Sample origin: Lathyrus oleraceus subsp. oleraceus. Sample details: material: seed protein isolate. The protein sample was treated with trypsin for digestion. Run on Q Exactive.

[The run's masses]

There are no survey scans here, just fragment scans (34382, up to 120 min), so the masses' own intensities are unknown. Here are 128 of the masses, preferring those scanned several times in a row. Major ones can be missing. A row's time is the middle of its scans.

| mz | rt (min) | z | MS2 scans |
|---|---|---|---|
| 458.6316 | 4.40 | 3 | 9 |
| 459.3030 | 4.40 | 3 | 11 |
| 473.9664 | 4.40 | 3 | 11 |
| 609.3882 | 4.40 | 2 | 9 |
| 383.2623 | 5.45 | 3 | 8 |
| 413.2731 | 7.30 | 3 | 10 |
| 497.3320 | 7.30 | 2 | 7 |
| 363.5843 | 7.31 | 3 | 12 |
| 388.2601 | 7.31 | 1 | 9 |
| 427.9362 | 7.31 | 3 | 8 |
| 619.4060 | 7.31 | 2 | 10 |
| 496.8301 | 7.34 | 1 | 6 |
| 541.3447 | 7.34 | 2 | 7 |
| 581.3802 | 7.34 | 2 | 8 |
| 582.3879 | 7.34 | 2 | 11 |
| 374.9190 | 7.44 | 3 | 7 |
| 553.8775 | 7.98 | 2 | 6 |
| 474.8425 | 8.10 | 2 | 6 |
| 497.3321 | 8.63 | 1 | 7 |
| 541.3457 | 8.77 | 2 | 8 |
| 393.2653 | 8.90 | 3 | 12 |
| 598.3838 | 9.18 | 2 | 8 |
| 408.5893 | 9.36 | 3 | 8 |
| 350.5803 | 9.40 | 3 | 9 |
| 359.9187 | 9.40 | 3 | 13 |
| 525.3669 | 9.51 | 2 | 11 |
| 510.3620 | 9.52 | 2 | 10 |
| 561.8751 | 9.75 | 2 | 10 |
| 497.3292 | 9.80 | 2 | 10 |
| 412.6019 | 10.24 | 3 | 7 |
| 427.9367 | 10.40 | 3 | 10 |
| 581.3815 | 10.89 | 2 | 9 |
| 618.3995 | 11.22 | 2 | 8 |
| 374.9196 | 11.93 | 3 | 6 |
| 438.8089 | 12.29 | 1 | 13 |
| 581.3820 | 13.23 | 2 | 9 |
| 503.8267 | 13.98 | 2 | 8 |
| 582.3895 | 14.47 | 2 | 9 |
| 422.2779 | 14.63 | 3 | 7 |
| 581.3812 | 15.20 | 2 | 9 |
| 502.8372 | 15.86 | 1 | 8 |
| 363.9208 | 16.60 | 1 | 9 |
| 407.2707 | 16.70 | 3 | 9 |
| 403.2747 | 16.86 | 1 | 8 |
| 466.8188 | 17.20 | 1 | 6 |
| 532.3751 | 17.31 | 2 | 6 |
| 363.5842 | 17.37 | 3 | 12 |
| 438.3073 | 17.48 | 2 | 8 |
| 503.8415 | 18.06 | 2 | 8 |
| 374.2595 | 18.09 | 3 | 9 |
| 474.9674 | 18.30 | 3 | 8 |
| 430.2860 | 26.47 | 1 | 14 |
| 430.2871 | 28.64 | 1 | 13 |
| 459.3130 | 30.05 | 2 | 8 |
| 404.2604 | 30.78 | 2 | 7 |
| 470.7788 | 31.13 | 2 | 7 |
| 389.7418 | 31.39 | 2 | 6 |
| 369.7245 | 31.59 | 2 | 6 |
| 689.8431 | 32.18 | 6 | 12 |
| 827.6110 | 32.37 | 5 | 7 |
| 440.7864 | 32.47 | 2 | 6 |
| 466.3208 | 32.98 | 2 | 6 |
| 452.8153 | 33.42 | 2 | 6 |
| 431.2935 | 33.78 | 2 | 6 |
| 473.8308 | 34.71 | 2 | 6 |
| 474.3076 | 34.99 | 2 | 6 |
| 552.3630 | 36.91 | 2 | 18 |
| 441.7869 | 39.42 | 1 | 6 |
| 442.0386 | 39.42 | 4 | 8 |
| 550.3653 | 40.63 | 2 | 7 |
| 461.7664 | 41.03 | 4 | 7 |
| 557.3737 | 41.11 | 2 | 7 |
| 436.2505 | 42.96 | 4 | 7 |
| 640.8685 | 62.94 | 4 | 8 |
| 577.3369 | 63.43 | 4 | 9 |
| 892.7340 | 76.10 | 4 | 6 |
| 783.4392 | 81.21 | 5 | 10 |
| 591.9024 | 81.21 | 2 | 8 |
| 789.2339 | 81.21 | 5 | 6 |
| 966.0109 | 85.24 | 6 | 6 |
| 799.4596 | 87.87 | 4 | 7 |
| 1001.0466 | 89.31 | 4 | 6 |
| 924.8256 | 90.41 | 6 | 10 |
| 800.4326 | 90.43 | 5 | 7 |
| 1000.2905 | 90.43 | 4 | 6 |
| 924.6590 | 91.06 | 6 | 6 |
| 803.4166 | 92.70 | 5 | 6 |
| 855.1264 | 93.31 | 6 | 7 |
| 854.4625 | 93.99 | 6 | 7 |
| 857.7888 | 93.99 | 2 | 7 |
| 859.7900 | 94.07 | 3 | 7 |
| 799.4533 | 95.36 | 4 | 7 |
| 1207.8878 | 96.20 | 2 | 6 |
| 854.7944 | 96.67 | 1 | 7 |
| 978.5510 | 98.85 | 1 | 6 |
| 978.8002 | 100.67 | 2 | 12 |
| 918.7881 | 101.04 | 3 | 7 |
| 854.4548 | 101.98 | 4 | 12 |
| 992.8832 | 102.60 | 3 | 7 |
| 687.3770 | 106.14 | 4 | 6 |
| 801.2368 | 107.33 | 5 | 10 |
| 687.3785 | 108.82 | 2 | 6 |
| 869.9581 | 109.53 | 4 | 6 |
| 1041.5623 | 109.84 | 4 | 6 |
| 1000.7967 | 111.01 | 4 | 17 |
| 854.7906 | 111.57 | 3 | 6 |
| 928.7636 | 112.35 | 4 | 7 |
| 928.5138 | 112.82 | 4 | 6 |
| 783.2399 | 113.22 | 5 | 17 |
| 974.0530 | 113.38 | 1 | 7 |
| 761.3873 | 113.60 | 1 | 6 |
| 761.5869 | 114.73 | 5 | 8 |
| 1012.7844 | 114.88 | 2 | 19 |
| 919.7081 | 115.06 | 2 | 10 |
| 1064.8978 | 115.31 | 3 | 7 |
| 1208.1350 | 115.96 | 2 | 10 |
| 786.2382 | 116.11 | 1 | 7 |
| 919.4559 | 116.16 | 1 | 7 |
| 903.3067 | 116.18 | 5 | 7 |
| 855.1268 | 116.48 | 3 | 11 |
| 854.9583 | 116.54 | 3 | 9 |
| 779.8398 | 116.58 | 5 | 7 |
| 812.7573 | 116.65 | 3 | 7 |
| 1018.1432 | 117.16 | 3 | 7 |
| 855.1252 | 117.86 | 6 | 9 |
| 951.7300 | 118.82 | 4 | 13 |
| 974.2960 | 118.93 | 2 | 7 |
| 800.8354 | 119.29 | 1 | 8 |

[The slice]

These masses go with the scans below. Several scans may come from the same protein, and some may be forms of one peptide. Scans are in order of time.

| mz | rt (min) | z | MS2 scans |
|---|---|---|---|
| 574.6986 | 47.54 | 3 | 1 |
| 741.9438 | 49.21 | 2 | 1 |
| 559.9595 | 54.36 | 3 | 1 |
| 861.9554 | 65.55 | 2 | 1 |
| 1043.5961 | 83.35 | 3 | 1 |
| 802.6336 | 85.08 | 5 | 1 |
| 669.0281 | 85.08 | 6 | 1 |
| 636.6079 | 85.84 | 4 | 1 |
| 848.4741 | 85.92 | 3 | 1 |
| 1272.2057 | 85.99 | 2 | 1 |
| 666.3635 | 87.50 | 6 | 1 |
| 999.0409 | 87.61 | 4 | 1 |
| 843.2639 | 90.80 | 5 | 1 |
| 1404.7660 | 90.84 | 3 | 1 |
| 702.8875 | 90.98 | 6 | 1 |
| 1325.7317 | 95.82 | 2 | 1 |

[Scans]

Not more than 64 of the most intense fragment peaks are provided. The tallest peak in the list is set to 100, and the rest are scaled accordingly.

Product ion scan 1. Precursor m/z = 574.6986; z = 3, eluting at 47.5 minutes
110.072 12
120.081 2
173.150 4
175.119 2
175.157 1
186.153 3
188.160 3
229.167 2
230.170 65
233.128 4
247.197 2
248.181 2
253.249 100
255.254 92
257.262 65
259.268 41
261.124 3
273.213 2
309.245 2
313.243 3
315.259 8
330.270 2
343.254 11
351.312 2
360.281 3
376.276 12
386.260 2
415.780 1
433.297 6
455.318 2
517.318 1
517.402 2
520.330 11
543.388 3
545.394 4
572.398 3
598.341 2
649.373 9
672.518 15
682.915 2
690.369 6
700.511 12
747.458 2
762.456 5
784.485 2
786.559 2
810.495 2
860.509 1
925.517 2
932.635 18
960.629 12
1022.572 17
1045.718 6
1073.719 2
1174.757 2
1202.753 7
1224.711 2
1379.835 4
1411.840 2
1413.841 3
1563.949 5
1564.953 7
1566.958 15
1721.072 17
Interpretation: (tmt)-LK(tmt)PYLESGK(tmt)
Posterior probability: 99%
Also possible: n/a
Annotation: 230.170 = whole tag, 315.259 = a1, 343.254 = b1, 376.276 = y1, 433.297 = y2, 520.330 = y3, 649.373 = y4, 672.518 = a2, 700.511 = b2, 762.456 = y5, 925.517 = y6, 932.635 = a4, 960.629 = b4, 1022.572 = y7, 1045.718 = a5, 1073.719 = b5, 1174.757 = a6, 1202.753 = b6, 1379.835 = y8

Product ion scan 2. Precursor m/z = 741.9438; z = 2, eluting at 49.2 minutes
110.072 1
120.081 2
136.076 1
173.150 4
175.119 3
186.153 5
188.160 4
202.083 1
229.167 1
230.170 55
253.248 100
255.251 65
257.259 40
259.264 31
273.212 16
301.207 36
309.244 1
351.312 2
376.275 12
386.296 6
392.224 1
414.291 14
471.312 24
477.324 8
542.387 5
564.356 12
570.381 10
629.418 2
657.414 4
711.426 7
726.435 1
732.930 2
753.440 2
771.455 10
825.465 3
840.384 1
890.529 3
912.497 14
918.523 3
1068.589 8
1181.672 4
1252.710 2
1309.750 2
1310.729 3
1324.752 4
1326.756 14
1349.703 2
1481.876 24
Interpretation: none found
Part of the spectrum fits: (tmt)-AIGVSNFSTK(tmt) (2+, m/z 741.44): 376.275 = y1, 414.291 = b2, 471.312 = b3, 477.324 = y2, 564.356 = y3, 570.381 = b4, 657.414 = b5, 711.426 = y4, 771.455 = b6, 825.465 = y5, 912.497 = y6, 918.523 = b7, 1068.589 = y8, 1181.672 = y9

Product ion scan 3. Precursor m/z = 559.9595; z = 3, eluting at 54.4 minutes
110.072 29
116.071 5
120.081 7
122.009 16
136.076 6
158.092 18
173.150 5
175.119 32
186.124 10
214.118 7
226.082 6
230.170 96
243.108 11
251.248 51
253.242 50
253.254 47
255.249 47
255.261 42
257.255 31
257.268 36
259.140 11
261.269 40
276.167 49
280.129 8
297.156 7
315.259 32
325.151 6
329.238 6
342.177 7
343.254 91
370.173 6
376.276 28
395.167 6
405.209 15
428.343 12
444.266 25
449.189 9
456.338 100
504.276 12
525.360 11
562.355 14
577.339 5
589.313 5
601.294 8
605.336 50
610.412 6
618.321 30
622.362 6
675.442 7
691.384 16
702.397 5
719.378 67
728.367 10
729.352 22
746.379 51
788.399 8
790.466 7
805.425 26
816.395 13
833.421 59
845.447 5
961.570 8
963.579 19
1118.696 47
Interpretation: [+229.1629]-LLC[+45.9877]NNVQNVETR
Posterior probability: 90%
Also possible: n/a
Annotation: 158.092 = y1-NH3, 175.119 = y1, 186.124 = internal NV-CO, 214.118 = internal NV, 230.170 = whole tag, 243.108 = internal QN, 259.140 = y2-NH3, 276.167 = y2, 315.259 = a1, 342.177 = internal NVQ, 343.254 = b1, 405.209 = y3, 428.343 = a2, 456.338 = b2, 504.276 = y4, 577.339 = a3, 601.294 = y5-NH3, 605.336 = b3, 618.321 = y5, 691.384 = a4, 719.378 = b4, 728.367 = y6-H2O, 729.352 = y6-NH3, 746.379 = y6, 805.425 = a5, 816.395 = b5-NH3, 833.421 = b5, 845.447 = y7

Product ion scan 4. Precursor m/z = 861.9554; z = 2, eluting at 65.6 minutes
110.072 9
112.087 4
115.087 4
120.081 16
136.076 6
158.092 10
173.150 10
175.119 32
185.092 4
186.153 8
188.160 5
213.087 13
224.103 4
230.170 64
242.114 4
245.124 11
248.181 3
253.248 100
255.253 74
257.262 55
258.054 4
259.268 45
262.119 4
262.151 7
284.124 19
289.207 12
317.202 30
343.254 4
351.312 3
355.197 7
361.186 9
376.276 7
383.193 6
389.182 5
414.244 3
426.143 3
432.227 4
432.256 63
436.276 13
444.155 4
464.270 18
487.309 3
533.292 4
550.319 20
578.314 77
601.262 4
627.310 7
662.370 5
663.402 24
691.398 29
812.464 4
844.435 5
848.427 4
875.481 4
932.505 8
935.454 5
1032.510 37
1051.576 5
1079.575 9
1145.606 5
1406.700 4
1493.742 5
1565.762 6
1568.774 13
Interpretation: (tmt)-SFNLPSGFPDAVSR
Posterior probability: 99%
Also possible: n/a
Annotation: 112.087 = Imm-R-NH3, 120.081 = Imm-F, 158.092 = y1-NH3, 175.119 = y1, 185.092 = internal PS, 213.087 = internal PD, 224.103 = internal PSG-H2O, 230.170 = whole tag, 242.114 = internal PSG, 245.124 = y2-NH3, 262.119 = internal FN, 262.151 = y2, 284.124 = internal PDA, 289.207 = a1, 317.202 = b1, 355.197 = internal LPSG, 383.193 = internal PDAV, 389.182 = internal PSGF, 414.244 = y4-H2O, 432.256 = y4, 436.276 = a2, 464.270 = b2, 550.319 = a3, 578.314 = b3, 601.262 = internal PSGFPD, 627.310 = y6-NH3, 663.402 = a4, 691.398 = b4, 848.427 = y8, 875.481 = b6, 932.505 = b7, 935.454 = y9, 1032.510 = y10, 1051.576 = a8, 1079.575 = b8, 1406.700 = y13

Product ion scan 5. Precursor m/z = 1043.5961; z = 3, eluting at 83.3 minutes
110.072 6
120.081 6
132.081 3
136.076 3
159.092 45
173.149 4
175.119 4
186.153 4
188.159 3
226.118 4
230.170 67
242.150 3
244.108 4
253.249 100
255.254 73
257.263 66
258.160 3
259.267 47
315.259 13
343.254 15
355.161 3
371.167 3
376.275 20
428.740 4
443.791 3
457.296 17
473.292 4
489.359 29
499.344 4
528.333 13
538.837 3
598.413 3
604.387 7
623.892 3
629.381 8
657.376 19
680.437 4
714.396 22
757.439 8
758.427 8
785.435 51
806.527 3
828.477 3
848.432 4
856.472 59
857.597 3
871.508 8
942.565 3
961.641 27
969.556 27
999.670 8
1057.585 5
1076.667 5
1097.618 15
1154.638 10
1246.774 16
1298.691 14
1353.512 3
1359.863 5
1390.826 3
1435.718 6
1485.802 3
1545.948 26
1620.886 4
Interpretation: (tmt)-INAEGAALQGSGWVWLGLDK(tmt)DLK(tmt)
Posterior probability: 99%
Also possible: n/a
Annotation: 159.092 = Imm-W, 230.170 = whole tag, 242.150 = internal LQ, 244.108 = internal GW, 315.259 = a1, 343.254 = b1, 376.275 = y1, 457.296 = b2, 473.292 = internal DK(tmt), 489.359 = y2, 528.333 = b3, 538.837 = y5++, 604.387 = y3, 623.892 = y7++, 629.381 = a4, 657.376 = b4, 680.437 = y8++, 714.396 = b5, 757.439 = a6, 785.435 = b6, 828.477 = a7, 856.472 = b7, 961.641 = y4, 969.556 = b8, 1076.667 = y5, 1097.618 = b9, 1154.638 = b10, 1246.774 = y7, 1298.691 = b12, 1359.863 = y8, 1545.948 = y9

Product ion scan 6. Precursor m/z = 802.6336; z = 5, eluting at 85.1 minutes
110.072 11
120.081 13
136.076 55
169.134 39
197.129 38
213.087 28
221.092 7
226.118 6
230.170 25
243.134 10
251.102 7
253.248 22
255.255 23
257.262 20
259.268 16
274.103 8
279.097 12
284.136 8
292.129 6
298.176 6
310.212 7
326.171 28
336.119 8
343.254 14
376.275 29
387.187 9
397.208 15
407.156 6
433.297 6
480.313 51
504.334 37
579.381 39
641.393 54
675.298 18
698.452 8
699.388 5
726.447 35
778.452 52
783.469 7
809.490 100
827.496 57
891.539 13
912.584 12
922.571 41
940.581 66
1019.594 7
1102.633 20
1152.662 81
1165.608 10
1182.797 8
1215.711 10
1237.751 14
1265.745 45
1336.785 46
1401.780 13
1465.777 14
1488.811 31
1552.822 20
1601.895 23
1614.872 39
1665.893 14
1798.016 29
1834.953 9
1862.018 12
Interpretation: (tmt)-LHVFTLPDLAYDYGALEPVISGEIM(ox)QIHHQK(tmt)
Posterior probability: 99%
Also possible: n/a
Annotation: 110.072 = Imm-H, 120.081 = Imm-F, 136.076 = Imm-Y, 169.134 = internal PV-CO, 197.129 = internal PV, 213.087 = internal PD, 221.092 = internal YG, 230.170 = whole tag, 243.134 = internal LE, 251.102 = internal YD-CO, 274.103 = internal SGE, 279.097 = internal YD, 292.129 = internal YGA, 310.212 = internal PVI, 326.171 = internal LPD, 336.119 = internal DYG, 343.254 = b1, 376.275 = y1, 387.187 = internal ISGE, 397.208 = internal PDLA, 407.156 = internal DYGA, 480.313 = b2, 504.334 = y2, 579.381 = b3, 641.393 = y3, 675.298 = internal PDLAYD, 698.452 = a4, 726.447 = b4, 778.452 = y4, 809.490 = b5-H2O, 827.496 = b5, 891.539 = y5, 912.584 = a6, 922.571 = b6-H2O, 940.581 = b6, 1019.594 = y6, 1102.633 = y7-CH4SO, 1152.662 = b8, 1215.711 = y8-CH4SO, 1237.751 = a9, 1265.745 = b9, 1336.785 = b10, 1401.780 = y10-CH4SO, 1465.777 = y10, 1488.811 = y11-CH4SO, 1552.822 = y11, 1601.895 = y12-CH4SO, 1614.872 = b12, 1665.893 = y12, 1798.016 = y14-CH4SO, 1834.953 = b14, 1862.018 = y14

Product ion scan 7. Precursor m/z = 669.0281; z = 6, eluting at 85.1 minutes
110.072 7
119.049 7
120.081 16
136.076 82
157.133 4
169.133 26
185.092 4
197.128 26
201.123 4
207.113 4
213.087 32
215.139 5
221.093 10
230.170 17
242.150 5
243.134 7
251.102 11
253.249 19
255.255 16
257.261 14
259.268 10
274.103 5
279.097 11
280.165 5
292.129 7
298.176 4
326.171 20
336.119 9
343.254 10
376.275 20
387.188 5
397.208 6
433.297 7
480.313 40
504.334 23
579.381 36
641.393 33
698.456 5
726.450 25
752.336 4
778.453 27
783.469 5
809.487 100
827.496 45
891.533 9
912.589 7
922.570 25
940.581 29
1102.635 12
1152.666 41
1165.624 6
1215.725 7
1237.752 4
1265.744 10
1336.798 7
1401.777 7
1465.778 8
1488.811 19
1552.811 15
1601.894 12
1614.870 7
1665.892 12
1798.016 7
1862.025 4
The same neutral mass as scan 6, in a different charge state and at about the same time. The peaks in common include scan 6's y2, y3, y4, y5, y10, y11, y12 and y14.
Interpretation: (tmt)-LHVFTLPDLAYDYGALEPVISGEIM(ox)QIHHQK(tmt)
Posterior probability: 99%
Also possible: n/a
Annotation: 110.072 = Imm-H, 120.081 = Imm-F, 136.076 = Imm-Y, 169.133 = internal PV-CO, 185.092 = internal PD-CO, 197.128 = internal PV, 201.123 = internal IS, 213.087 = internal PD, 215.139 = internal TL, 221.093 = internal YG, 230.170 = whole tag, 242.150 = internal QI, 243.134 = internal LE, 251.102 = internal YD-CO, 274.103 = internal SGE, 279.097 = internal YD, 292.129 = internal YGA, 326.171 = internal LPD, 336.119 = internal DYG, 343.254 = b1, 376.275 = y1, 387.188 = internal ISGE, 397.208 = internal PDLA, 480.313 = b2, 504.334 = y2, 579.381 = b3, 641.393 = y3, 698.456 = a4, 726.450 = b4, 778.453 = y4, 809.487 = b5-H2O, 827.496 = b5, 891.533 = y5, 912.589 = a6, 922.570 = b6-H2O, 940.581 = b6, 1102.635 = y7-CH4SO, 1152.666 = b8, 1237.752 = a9, 1265.744 = b9, 1401.777 = y10-CH4SO, 1465.778 = y10, 1488.811 = y11-CH4SO, 1552.811 = y11, 1601.894 = y12-CH4SO, 1614.870 = b12, 1665.892 = y12, 1798.016 = y14-CH4SO, 1862.025 = y14

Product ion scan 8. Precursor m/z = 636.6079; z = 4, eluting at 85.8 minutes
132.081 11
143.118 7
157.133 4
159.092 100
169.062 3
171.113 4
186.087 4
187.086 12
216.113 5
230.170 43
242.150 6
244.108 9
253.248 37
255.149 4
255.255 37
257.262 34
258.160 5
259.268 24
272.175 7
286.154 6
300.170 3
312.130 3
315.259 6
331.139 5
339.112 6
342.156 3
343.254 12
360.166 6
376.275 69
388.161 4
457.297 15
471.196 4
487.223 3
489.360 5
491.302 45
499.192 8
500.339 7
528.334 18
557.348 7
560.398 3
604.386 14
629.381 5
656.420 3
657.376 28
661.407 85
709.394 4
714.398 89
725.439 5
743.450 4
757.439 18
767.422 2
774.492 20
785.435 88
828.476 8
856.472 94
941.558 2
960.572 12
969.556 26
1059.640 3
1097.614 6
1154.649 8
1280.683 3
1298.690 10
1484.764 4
Compared with scan 5, this peptide measures about 585.36 Da lighter. The peaks in common include scan 5's b4, b5, b6, b7, b8, b9, b12 and y1. Shifted by that mass: that scan's y5 to 491.302 (y2 here), y7 to 661.407 (y4 here), y8 to 774.492 (y5 here), y9 to 960.572 (y6 here).
Interpretation: (tmt)-INAEGAALQGSGWVWLGLDK(tmt)
Posterior probability: 99%
Also possible: n/a
Annotation: 143.118 = internal LG-CO, 159.092 = Imm-W, 171.113 = internal LG, 186.087 = internal NA, 216.113 = internal GW-CO, 230.170 = whole tag, 242.150 = internal LQ, 244.108 = internal GW, 258.160 = internal WV-CO, 272.175 = internal WL-CO, 286.154 = internal WV, 300.170 = internal WL, 315.259 = a1, 331.139 = internal SGW, 343.254 = b1, 376.275 = y1, 388.161 = internal GSGW, 457.297 = b2, 491.302 = y2, 500.339 = a3, 528.334 = b3, 604.386 = y3, 629.381 = a4, 657.376 = b4, 661.407 = y4, 714.398 = b5, 757.439 = a6, 767.422 = b6-H2O, 774.492 = y5, 785.435 = b6, 828.476 = a7, 856.472 = b7, 941.558 = a8, 960.572 = y6, 969.556 = b8, 1059.640 = y7, 1097.614 = b9, 1280.683 = b12-H2O, 1298.690 = b12, 1484.764 = b13

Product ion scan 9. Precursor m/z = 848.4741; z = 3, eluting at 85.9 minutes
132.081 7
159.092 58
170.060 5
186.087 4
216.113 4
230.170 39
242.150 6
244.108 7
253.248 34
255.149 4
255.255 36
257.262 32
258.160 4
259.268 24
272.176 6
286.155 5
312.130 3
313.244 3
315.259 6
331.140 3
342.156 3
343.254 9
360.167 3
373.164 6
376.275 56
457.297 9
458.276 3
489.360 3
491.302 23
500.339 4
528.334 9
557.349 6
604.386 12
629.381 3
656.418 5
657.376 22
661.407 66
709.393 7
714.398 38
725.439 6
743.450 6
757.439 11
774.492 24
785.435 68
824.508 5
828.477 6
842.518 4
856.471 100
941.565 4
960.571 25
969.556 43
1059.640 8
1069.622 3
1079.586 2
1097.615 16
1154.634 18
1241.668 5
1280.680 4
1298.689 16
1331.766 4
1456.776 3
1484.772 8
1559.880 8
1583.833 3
The same neutral mass as scan 8, at another charge and at about the same time. Shared peaks include scan 8's b13, y1, y2, y3, y4, y5, y6 and y7.
Interpretation: (tmt)-INAEGAALQGSGWVWLGLDK(tmt)
Posterior probability: 99%
Also possible: n/a
Annotation: 159.092 = Imm-W, 186.087 = internal NA, 216.113 = internal GW-CO, 230.170 = whole tag, 242.150 = internal LQ, 244.108 = internal GW, 258.160 = internal WV-CO, 286.155 = internal WV, 315.259 = a1, 331.140 = internal SGW, 343.254 = b1, 376.275 = y1, 457.297 = b2, 491.302 = y2, 500.339 = a3, 528.334 = b3, 604.386 = y3, 629.381 = a4, 657.376 = b4, 661.407 = y4, 714.398 = b5, 757.439 = a6, 774.492 = y5, 785.435 = b6, 828.477 = a7, 856.471 = b7, 941.565 = a8, 960.571 = y6, 969.556 = b8, 1059.640 = y7, 1069.622 = a9, 1097.615 = b9, 1154.634 = b10, 1241.668 = b11, 1280.680 = b12-H2O, 1298.689 = b12, 1456.776 = a13, 1484.772 = b13, 1583.833 = b14

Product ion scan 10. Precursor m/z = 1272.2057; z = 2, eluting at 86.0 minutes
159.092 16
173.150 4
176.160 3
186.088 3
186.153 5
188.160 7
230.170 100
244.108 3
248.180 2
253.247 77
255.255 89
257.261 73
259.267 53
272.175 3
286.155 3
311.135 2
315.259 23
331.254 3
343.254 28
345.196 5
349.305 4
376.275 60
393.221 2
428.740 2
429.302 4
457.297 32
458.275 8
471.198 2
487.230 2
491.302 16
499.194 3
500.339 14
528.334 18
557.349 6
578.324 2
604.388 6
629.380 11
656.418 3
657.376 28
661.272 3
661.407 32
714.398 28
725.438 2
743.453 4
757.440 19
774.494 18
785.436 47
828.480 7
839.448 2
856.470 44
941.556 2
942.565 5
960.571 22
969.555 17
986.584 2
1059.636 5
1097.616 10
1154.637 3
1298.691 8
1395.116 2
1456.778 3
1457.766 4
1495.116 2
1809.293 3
The same neutral mass as scan 9, in a different charge state and at about the same time. The peaks in common include that scan's b12, y1, y2, y3, y4, y5, y6 and y7.
Interpretation: (tmt)-INAEGAALQGSGWVWLGLDK(tmt)
Posterior probability: 99%
Also possible: n/a
Annotation: 159.092 = Imm-W, 186.088 = internal NA, 230.170 = whole tag, 244.108 = internal GW, 286.155 = internal WV, 315.259 = a1, 343.254 = b1, 376.275 = y1, 429.302 = a2, 457.297 = b2, 491.302 = y2, 500.339 = a3, 528.334 = b3, 604.388 = y3, 629.380 = a4, 657.376 = b4, 661.407 = y4, 714.398 = b5, 757.440 = a6, 774.494 = y5, 785.436 = b6, 828.480 = a7, 839.448 = b7-NH3, 856.470 = b7, 941.556 = a8, 942.565 = y6-H2O, 960.571 = y6, 969.555 = b8, 1059.636 = y7, 1097.616 = b9, 1154.637 = b10, 1298.691 = b12

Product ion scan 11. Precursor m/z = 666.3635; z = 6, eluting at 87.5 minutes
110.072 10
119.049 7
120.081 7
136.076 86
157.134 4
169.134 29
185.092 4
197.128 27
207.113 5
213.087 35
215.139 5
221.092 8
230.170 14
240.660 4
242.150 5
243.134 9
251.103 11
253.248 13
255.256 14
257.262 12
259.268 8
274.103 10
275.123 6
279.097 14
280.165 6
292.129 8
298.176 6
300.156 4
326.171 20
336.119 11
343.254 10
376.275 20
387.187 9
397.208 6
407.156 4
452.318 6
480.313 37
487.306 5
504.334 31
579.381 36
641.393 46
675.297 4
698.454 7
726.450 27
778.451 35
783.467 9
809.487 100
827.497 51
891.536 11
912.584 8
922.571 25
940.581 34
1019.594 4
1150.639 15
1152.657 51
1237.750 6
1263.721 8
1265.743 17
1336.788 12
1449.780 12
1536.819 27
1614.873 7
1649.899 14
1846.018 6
Relative to scan 7, the neutral mass is about 15.99 Da lighter. Shared peaks include scan 7's b8, b9, b12, y1, y2, y3, y4 and y5. Moved by the same mass: scan 7's y10 to 1449.780, y11 to 1536.819, y12 to 1649.899, y14 to 1846.018.
Interpretation: (tmt)-LHVFTLPDLAYDYGALEPVISGEIMQIHHQK(tmt)
Posterior probability: 99%
Also possible: n/a
Annotation: 110.072 = Imm-H, 120.081 = Imm-F, 136.076 = Imm-Y, 169.134 = internal PV-CO, 185.092 = internal PD-CO, 197.128 = internal PV, 213.087 = internal PD, 215.139 = internal TL, 221.092 = internal YG, 230.170 = whole tag, 240.660 = b2++, 242.150 = internal QI, 243.134 = internal LE, 251.103 = internal YD-CO, 274.103 = internal SGE, 275.123 = internal HH, 279.097 = internal YD, 292.129 = internal YGA, 300.156 = internal DLA, 326.171 = internal LPD, 336.119 = internal DYG, 343.254 = b1, 376.275 = y1, 387.187 = internal ISGE, 397.208 = internal PDLA, 407.156 = internal DYGA, 452.318 = a2, 480.313 = b2, 487.306 = y2-NH3, 504.334 = y2, 579.381 = b3, 641.393 = y3, 675.297 = internal PDLAYD, 698.454 = a4, 726.450 = b4, 778.451 = y4, 809.487 = b5-H2O, 827.497 = b5, 891.536 = y5, 912.584 = a6, 922.571 = b6-H2O, 940.581 = b6, 1019.594 = y6, 1150.639 = y7, 1152.657 = b8, 1237.750 = a9, 1263.721 = y8, 1265.743 = b9, 1336.788 = b10, 1449.780 = y10, 1536.819 = y11, 1614.873 = b12, 1649.899 = y12, 1846.018 = y14

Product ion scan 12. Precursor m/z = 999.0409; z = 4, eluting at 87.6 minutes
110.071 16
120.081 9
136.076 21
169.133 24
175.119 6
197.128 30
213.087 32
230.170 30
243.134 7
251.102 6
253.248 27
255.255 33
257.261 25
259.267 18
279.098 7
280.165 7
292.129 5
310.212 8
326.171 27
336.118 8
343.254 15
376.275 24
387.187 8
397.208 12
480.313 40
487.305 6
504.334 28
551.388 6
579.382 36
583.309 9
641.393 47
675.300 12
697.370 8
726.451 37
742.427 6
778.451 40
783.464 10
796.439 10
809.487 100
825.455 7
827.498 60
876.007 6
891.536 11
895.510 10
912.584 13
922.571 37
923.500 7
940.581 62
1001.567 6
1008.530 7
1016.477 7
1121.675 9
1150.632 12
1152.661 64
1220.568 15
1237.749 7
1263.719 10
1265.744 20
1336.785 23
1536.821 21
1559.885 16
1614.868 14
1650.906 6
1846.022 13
The same neutral mass as scan 11, at another charge and at about the same time. Shared peaks include that scan's y2, y3, y4, y5, y7, y8, y11 and y14.
Interpretation: (tmt)-LHVFTLPDLAYDYGALEPVISGEIMQIHHQK(tmt)
Posterior probability: 99%
Also possible: n/a
Annotation: 110.071 = Imm-H, 120.081 = Imm-F, 136.076 = Imm-Y, 169.133 = internal PV-CO, 197.128 = internal PV, 213.087 = internal PD, 230.170 = whole tag, 243.134 = internal LE, 251.102 = internal YD-CO, 279.098 = internal YD, 292.129 = internal YGA, 310.212 = internal PVI, 326.171 = internal LPD, 336.118 = internal DYG, 343.254 = b1, 376.275 = y1, 387.187 = internal ISGE, 397.208 = internal PDLA, 480.313 = b2, 487.305 = y2-NH3, 504.334 = y2, 551.388 = a3, 579.382 = b3, 583.309 = internal PVISGE, 641.393 = y3, 675.300 = internal PDLAYD, 726.451 = b4, 778.451 = y4, 809.487 = b5-H2O, 825.455 = y12++, 827.498 = b5, 891.536 = y5, 912.584 = a6, 922.571 = b6-H2O, 940.581 = b6, 1150.632 = y7, 1152.661 = b8, 1237.749 = a9, 1263.719 = y8, 1265.744 = b9, 1336.785 = b10, 1536.821 = y11, 1614.868 = b12, 1846.022 = y14

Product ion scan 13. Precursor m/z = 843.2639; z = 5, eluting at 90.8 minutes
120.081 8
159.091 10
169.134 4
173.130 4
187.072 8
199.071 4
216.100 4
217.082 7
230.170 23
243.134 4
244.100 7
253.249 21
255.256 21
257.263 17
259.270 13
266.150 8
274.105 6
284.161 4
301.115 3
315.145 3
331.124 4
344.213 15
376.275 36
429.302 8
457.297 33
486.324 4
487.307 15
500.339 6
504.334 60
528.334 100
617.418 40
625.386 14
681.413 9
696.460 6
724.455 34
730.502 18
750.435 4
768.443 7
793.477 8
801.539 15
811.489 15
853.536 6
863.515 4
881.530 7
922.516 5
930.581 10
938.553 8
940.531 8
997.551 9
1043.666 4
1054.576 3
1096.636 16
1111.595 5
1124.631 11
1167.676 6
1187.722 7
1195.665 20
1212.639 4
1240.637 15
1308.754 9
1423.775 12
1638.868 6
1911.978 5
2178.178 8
Interpretation: (tmt)-NLAPVSEGGGEPPK(tmt)ESLGWAIDTNFGSLEALIQK(tmt)
Posterior probability: 99%
Also possible: n/a
Annotation: 120.081 = Imm-F, 159.091 = Imm-W, 187.072 = internal EG, 199.071 = internal SE-H2O, 217.082 = internal SE, 230.170 = whole tag, 243.134 = internal LE, 266.150 = internal PVS-H2O, 274.105 = internal SEG, 284.161 = internal PVS, 301.115 = internal EGGG, 315.145 = internal GWA, 331.124 = internal DTN, 344.213 = b1, 376.275 = y1, 429.302 = a2, 457.297 = b2, 486.324 = y2-H2O, 487.307 = y2-NH3, 500.339 = a3, 504.334 = y2, 528.334 = b3, 617.418 = y3, 625.386 = b4, 681.413 = internal EPPK(tmt), 696.460 = a5, 724.455 = b5, 730.502 = y4, 768.443 = internal PPK(tmt)ES, 793.477 = b6-H2O, 801.539 = y5, 811.489 = b6, 881.530 = internal PPK(tmt)ESL, 922.516 = b7-H2O, 930.581 = y6, 940.531 = b7, 997.551 = b8, 1043.666 = y7, 1054.576 = b9, 1111.595 = b10, 1187.722 = y9, 1212.639 = a11, 1240.637 = b11, 2178.178 = b18

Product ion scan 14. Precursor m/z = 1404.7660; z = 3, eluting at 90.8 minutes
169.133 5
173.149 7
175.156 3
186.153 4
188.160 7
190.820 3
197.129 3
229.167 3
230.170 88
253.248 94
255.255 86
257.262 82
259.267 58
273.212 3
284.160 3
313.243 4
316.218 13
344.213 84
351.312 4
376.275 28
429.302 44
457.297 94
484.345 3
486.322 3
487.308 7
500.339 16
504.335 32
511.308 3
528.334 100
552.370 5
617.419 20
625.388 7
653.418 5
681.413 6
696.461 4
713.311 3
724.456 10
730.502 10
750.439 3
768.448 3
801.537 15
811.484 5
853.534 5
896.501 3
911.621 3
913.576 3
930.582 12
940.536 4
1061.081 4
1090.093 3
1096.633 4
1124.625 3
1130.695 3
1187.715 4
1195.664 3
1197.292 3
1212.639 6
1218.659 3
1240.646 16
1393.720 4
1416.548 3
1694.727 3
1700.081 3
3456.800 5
The same neutral mass as scan 13, at another charge and at about the same time. Recurring here: that scan's b11, y1, y2, y3, y4, y5, y6 and y9.
Interpretation: (tmt)-NLAPVSEGGGEPPK(tmt)ESLGWAIDTNFGSLEALIQK(tmt)
Posterior probability: 99%
Also possible: n/a
Annotation: 169.133 = internal PV-CO, 197.129 = internal PV, 230.170 = whole tag, 284.160 = internal PVS, 316.218 = a1, 344.213 = b1, 376.275 = y1, 429.302 = a2, 457.297 = b2, 486.322 = y2-H2O, 487.308 = y2-NH3, 500.339 = a3, 504.335 = y2, 511.308 = b3-NH3, 528.334 = b3, 552.370 = internal PPK(tmt), 617.419 = y3, 625.388 = b4, 681.413 = internal EPPK(tmt), 696.461 = a5, 724.456 = b5, 730.502 = y4, 768.448 = internal PPK(tmt)ES, 801.537 = y5, 811.484 = b6, 896.501 = b14++, 930.582 = y6, 940.536 = b7, 1061.081 = b17++, 1130.695 = y8, 1187.715 = y9, 1212.639 = a11, 1240.646 = b11

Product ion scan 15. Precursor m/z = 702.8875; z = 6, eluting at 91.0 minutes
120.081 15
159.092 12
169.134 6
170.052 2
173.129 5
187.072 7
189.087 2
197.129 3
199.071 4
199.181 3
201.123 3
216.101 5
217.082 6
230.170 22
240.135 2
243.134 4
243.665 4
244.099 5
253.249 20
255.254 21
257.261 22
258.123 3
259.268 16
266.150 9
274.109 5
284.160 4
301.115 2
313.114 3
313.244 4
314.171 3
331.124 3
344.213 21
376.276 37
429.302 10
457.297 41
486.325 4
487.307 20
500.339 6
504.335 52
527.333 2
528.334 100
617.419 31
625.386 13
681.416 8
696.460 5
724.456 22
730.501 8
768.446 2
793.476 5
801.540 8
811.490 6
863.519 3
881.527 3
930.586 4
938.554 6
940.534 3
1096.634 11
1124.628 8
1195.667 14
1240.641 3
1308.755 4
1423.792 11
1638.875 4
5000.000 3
The same neutral mass as scan 13, at another charge and at about the same time. The peaks in common include scan 13's b7, b11, y1, y2, y3, y4, y5 and y6.
Interpretation: (tmt)-NLAPVSEGGGEPPK(tmt)ESLGWAIDTNFGSLEALIQK(tmt)
Posterior probability: 90%
Also possible: n/a
Annotation: 120.081 = Imm-F, 159.092 = Imm-W, 169.134 = internal PV-CO, 173.129 = internal SL-CO, 187.072 = internal EG, 189.087 = internal SE-CO, 197.129 = internal PV, 199.071 = internal SE-H2O, 201.123 = internal SL, 217.082 = internal SE, 230.170 = whole tag, 243.134 = internal LE, 258.123 = internal WA, 266.150 = internal PVS-H2O, 284.160 = internal PVS, 301.115 = internal EGGG, 313.114 = internal DTN-H2O, 314.171 = internal LEA, 331.124 = internal DTN, 344.213 = b1, 376.276 = y1, 429.302 = a2, 457.297 = b2, 486.325 = y2-H2O, 487.307 = y2-NH3, 500.339 = a3, 504.335 = y2, 528.334 = b3, 617.419 = y3, 625.386 = b4, 681.416 = internal EPPK(tmt), 696.460 = a5, 724.456 = b5, 730.501 = y4, 768.446 = internal PPK(tmt)ES, 793.476 = b6-H2O, 801.540 = y5, 811.490 = b6, 881.527 = internal PPK(tmt)ESL, 930.586 = y6, 940.534 = b7, 1240.641 = b11

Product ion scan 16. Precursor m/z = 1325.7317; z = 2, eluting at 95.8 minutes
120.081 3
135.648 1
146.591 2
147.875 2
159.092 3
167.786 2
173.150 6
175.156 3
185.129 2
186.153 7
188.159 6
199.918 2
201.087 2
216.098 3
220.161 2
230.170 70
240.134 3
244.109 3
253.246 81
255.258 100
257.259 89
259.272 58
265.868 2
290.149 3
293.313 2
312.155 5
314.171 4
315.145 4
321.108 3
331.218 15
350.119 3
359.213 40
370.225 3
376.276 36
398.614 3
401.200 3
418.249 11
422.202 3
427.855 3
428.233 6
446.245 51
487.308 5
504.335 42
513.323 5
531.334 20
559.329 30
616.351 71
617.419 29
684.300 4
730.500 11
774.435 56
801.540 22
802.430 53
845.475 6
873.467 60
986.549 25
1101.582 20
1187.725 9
Against scan 14, this peptide measures about 1561.83 Da lighter. Shared peaks include scan 14's y1, y2, y3, y4, y5 and y9.
Interpretation: (tmt)-ESLGWAIDTNFGSLEALIQK(tmt)
Posterior probability: 99%
Also possible: n/a
Annotation: 120.081 = Imm-F, 159.092 = Imm-W, 185.129 = internal AI, 201.087 = internal EA, 216.098 = internal TN, 230.170 = whole tag, 244.109 = internal GW, 314.171 = internal LEA, 315.145 = internal GWA, 331.218 = a1, 359.213 = b1, 376.276 = y1, 401.200 = internal AIDT, 418.249 = a2, 428.233 = b2-H2O, 446.245 = b2, 487.308 = y2-NH3, 504.335 = y2, 531.334 = a3, 559.329 = b3, 616.351 = b4, 617.419 = y3, 730.500 = y4, 774.435 = a5, 801.540 = y5, 802.430 = b5, 845.475 = a6, 873.467 = b6, 986.549 = b7, 1101.582 = b8, 1187.725 = y9

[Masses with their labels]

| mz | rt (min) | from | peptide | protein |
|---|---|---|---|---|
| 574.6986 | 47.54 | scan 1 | (tmt)-LK(tmt)PYLESGK(tmt) | Enoyl reductase (ER) domain-containing protein (A0A9D4XZV7) |
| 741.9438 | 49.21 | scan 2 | unassigned | - |
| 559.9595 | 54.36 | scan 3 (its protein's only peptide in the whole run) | [+229.1629]-LLC[+45.9877]NNVQNVETR | UspA domain-containing protein (A0A9D4WD51) (rests on one peptide) |
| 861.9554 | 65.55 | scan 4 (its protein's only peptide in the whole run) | (tmt)-SFNLPSGFPDAVSR | PRA1 family protein (A0A9D4X7Z2) (rests on one peptide) |
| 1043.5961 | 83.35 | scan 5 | (tmt)-INAEGAALQGSGWVWLGLDK(tmt)DLK(tmt) | Superoxide dismutase (A0A9D5AH16) |
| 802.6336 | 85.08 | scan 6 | (tmt)-LHVFTLPDLAYDYGALEPVISGEIM(ox)QIHHQK(tmt) | Superoxide dismutase (A0A9D5AH16) |
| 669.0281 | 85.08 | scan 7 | (tmt)-LHVFTLPDLAYDYGALEPVISGEIM(ox)QIHHQK(tmt) | Superoxide dismutase (A0A9D5AH16) |
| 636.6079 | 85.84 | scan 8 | (tmt)-INAEGAALQGSGWVWLGLDK(tmt) | Superoxide dismutase (A0A9D5AH16) |
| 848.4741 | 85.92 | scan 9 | (tmt)-INAEGAALQGSGWVWLGLDK(tmt) | Superoxide dismutase (A0A9D5AH16) |
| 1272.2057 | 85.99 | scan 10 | (tmt)-INAEGAALQGSGWVWLGLDK(tmt) | Superoxide dismutase (A0A9D5AH16) |
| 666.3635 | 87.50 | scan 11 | (tmt)-LHVFTLPDLAYDYGALEPVISGEIMQIHHQK(tmt) | Superoxide dismutase (A0A9D5AH16) |
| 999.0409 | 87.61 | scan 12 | (tmt)-LHVFTLPDLAYDYGALEPVISGEIMQIHHQK(tmt) | Superoxide dismutase (A0A9D5AH16) |
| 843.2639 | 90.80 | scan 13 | (tmt)-NLAPVSEGGGEPPK(tmt)ESLGWAIDTNFGSLEALIQK(tmt) | Superoxide dismutase (A0A9D5AH16) |
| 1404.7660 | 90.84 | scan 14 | (tmt)-NLAPVSEGGGEPPK(tmt)ESLGWAIDTNFGSLEALIQK(tmt) | Superoxide dismutase (A0A9D5AH16) |
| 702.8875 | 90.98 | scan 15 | (tmt)-NLAPVSEGGGEPPK(tmt)ESLGWAIDTNFGSLEALIQK(tmt) | Superoxide dismutase (A0A9D5AH16) |
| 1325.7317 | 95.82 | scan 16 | (tmt)-ESLGWAIDTNFGSLEALIQK(tmt) | Superoxide dismutase (A0A9D5AH16) |

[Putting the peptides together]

- Scans 5, 6, 7, 8, 9, 10, 11, 12, 13, 14, 15 and 16: 5 peptides of Superoxide dismutase (KIW84_052142, A0A9D5AH16). These scans cover residues 40-70 and 121-177 of its 243 residues.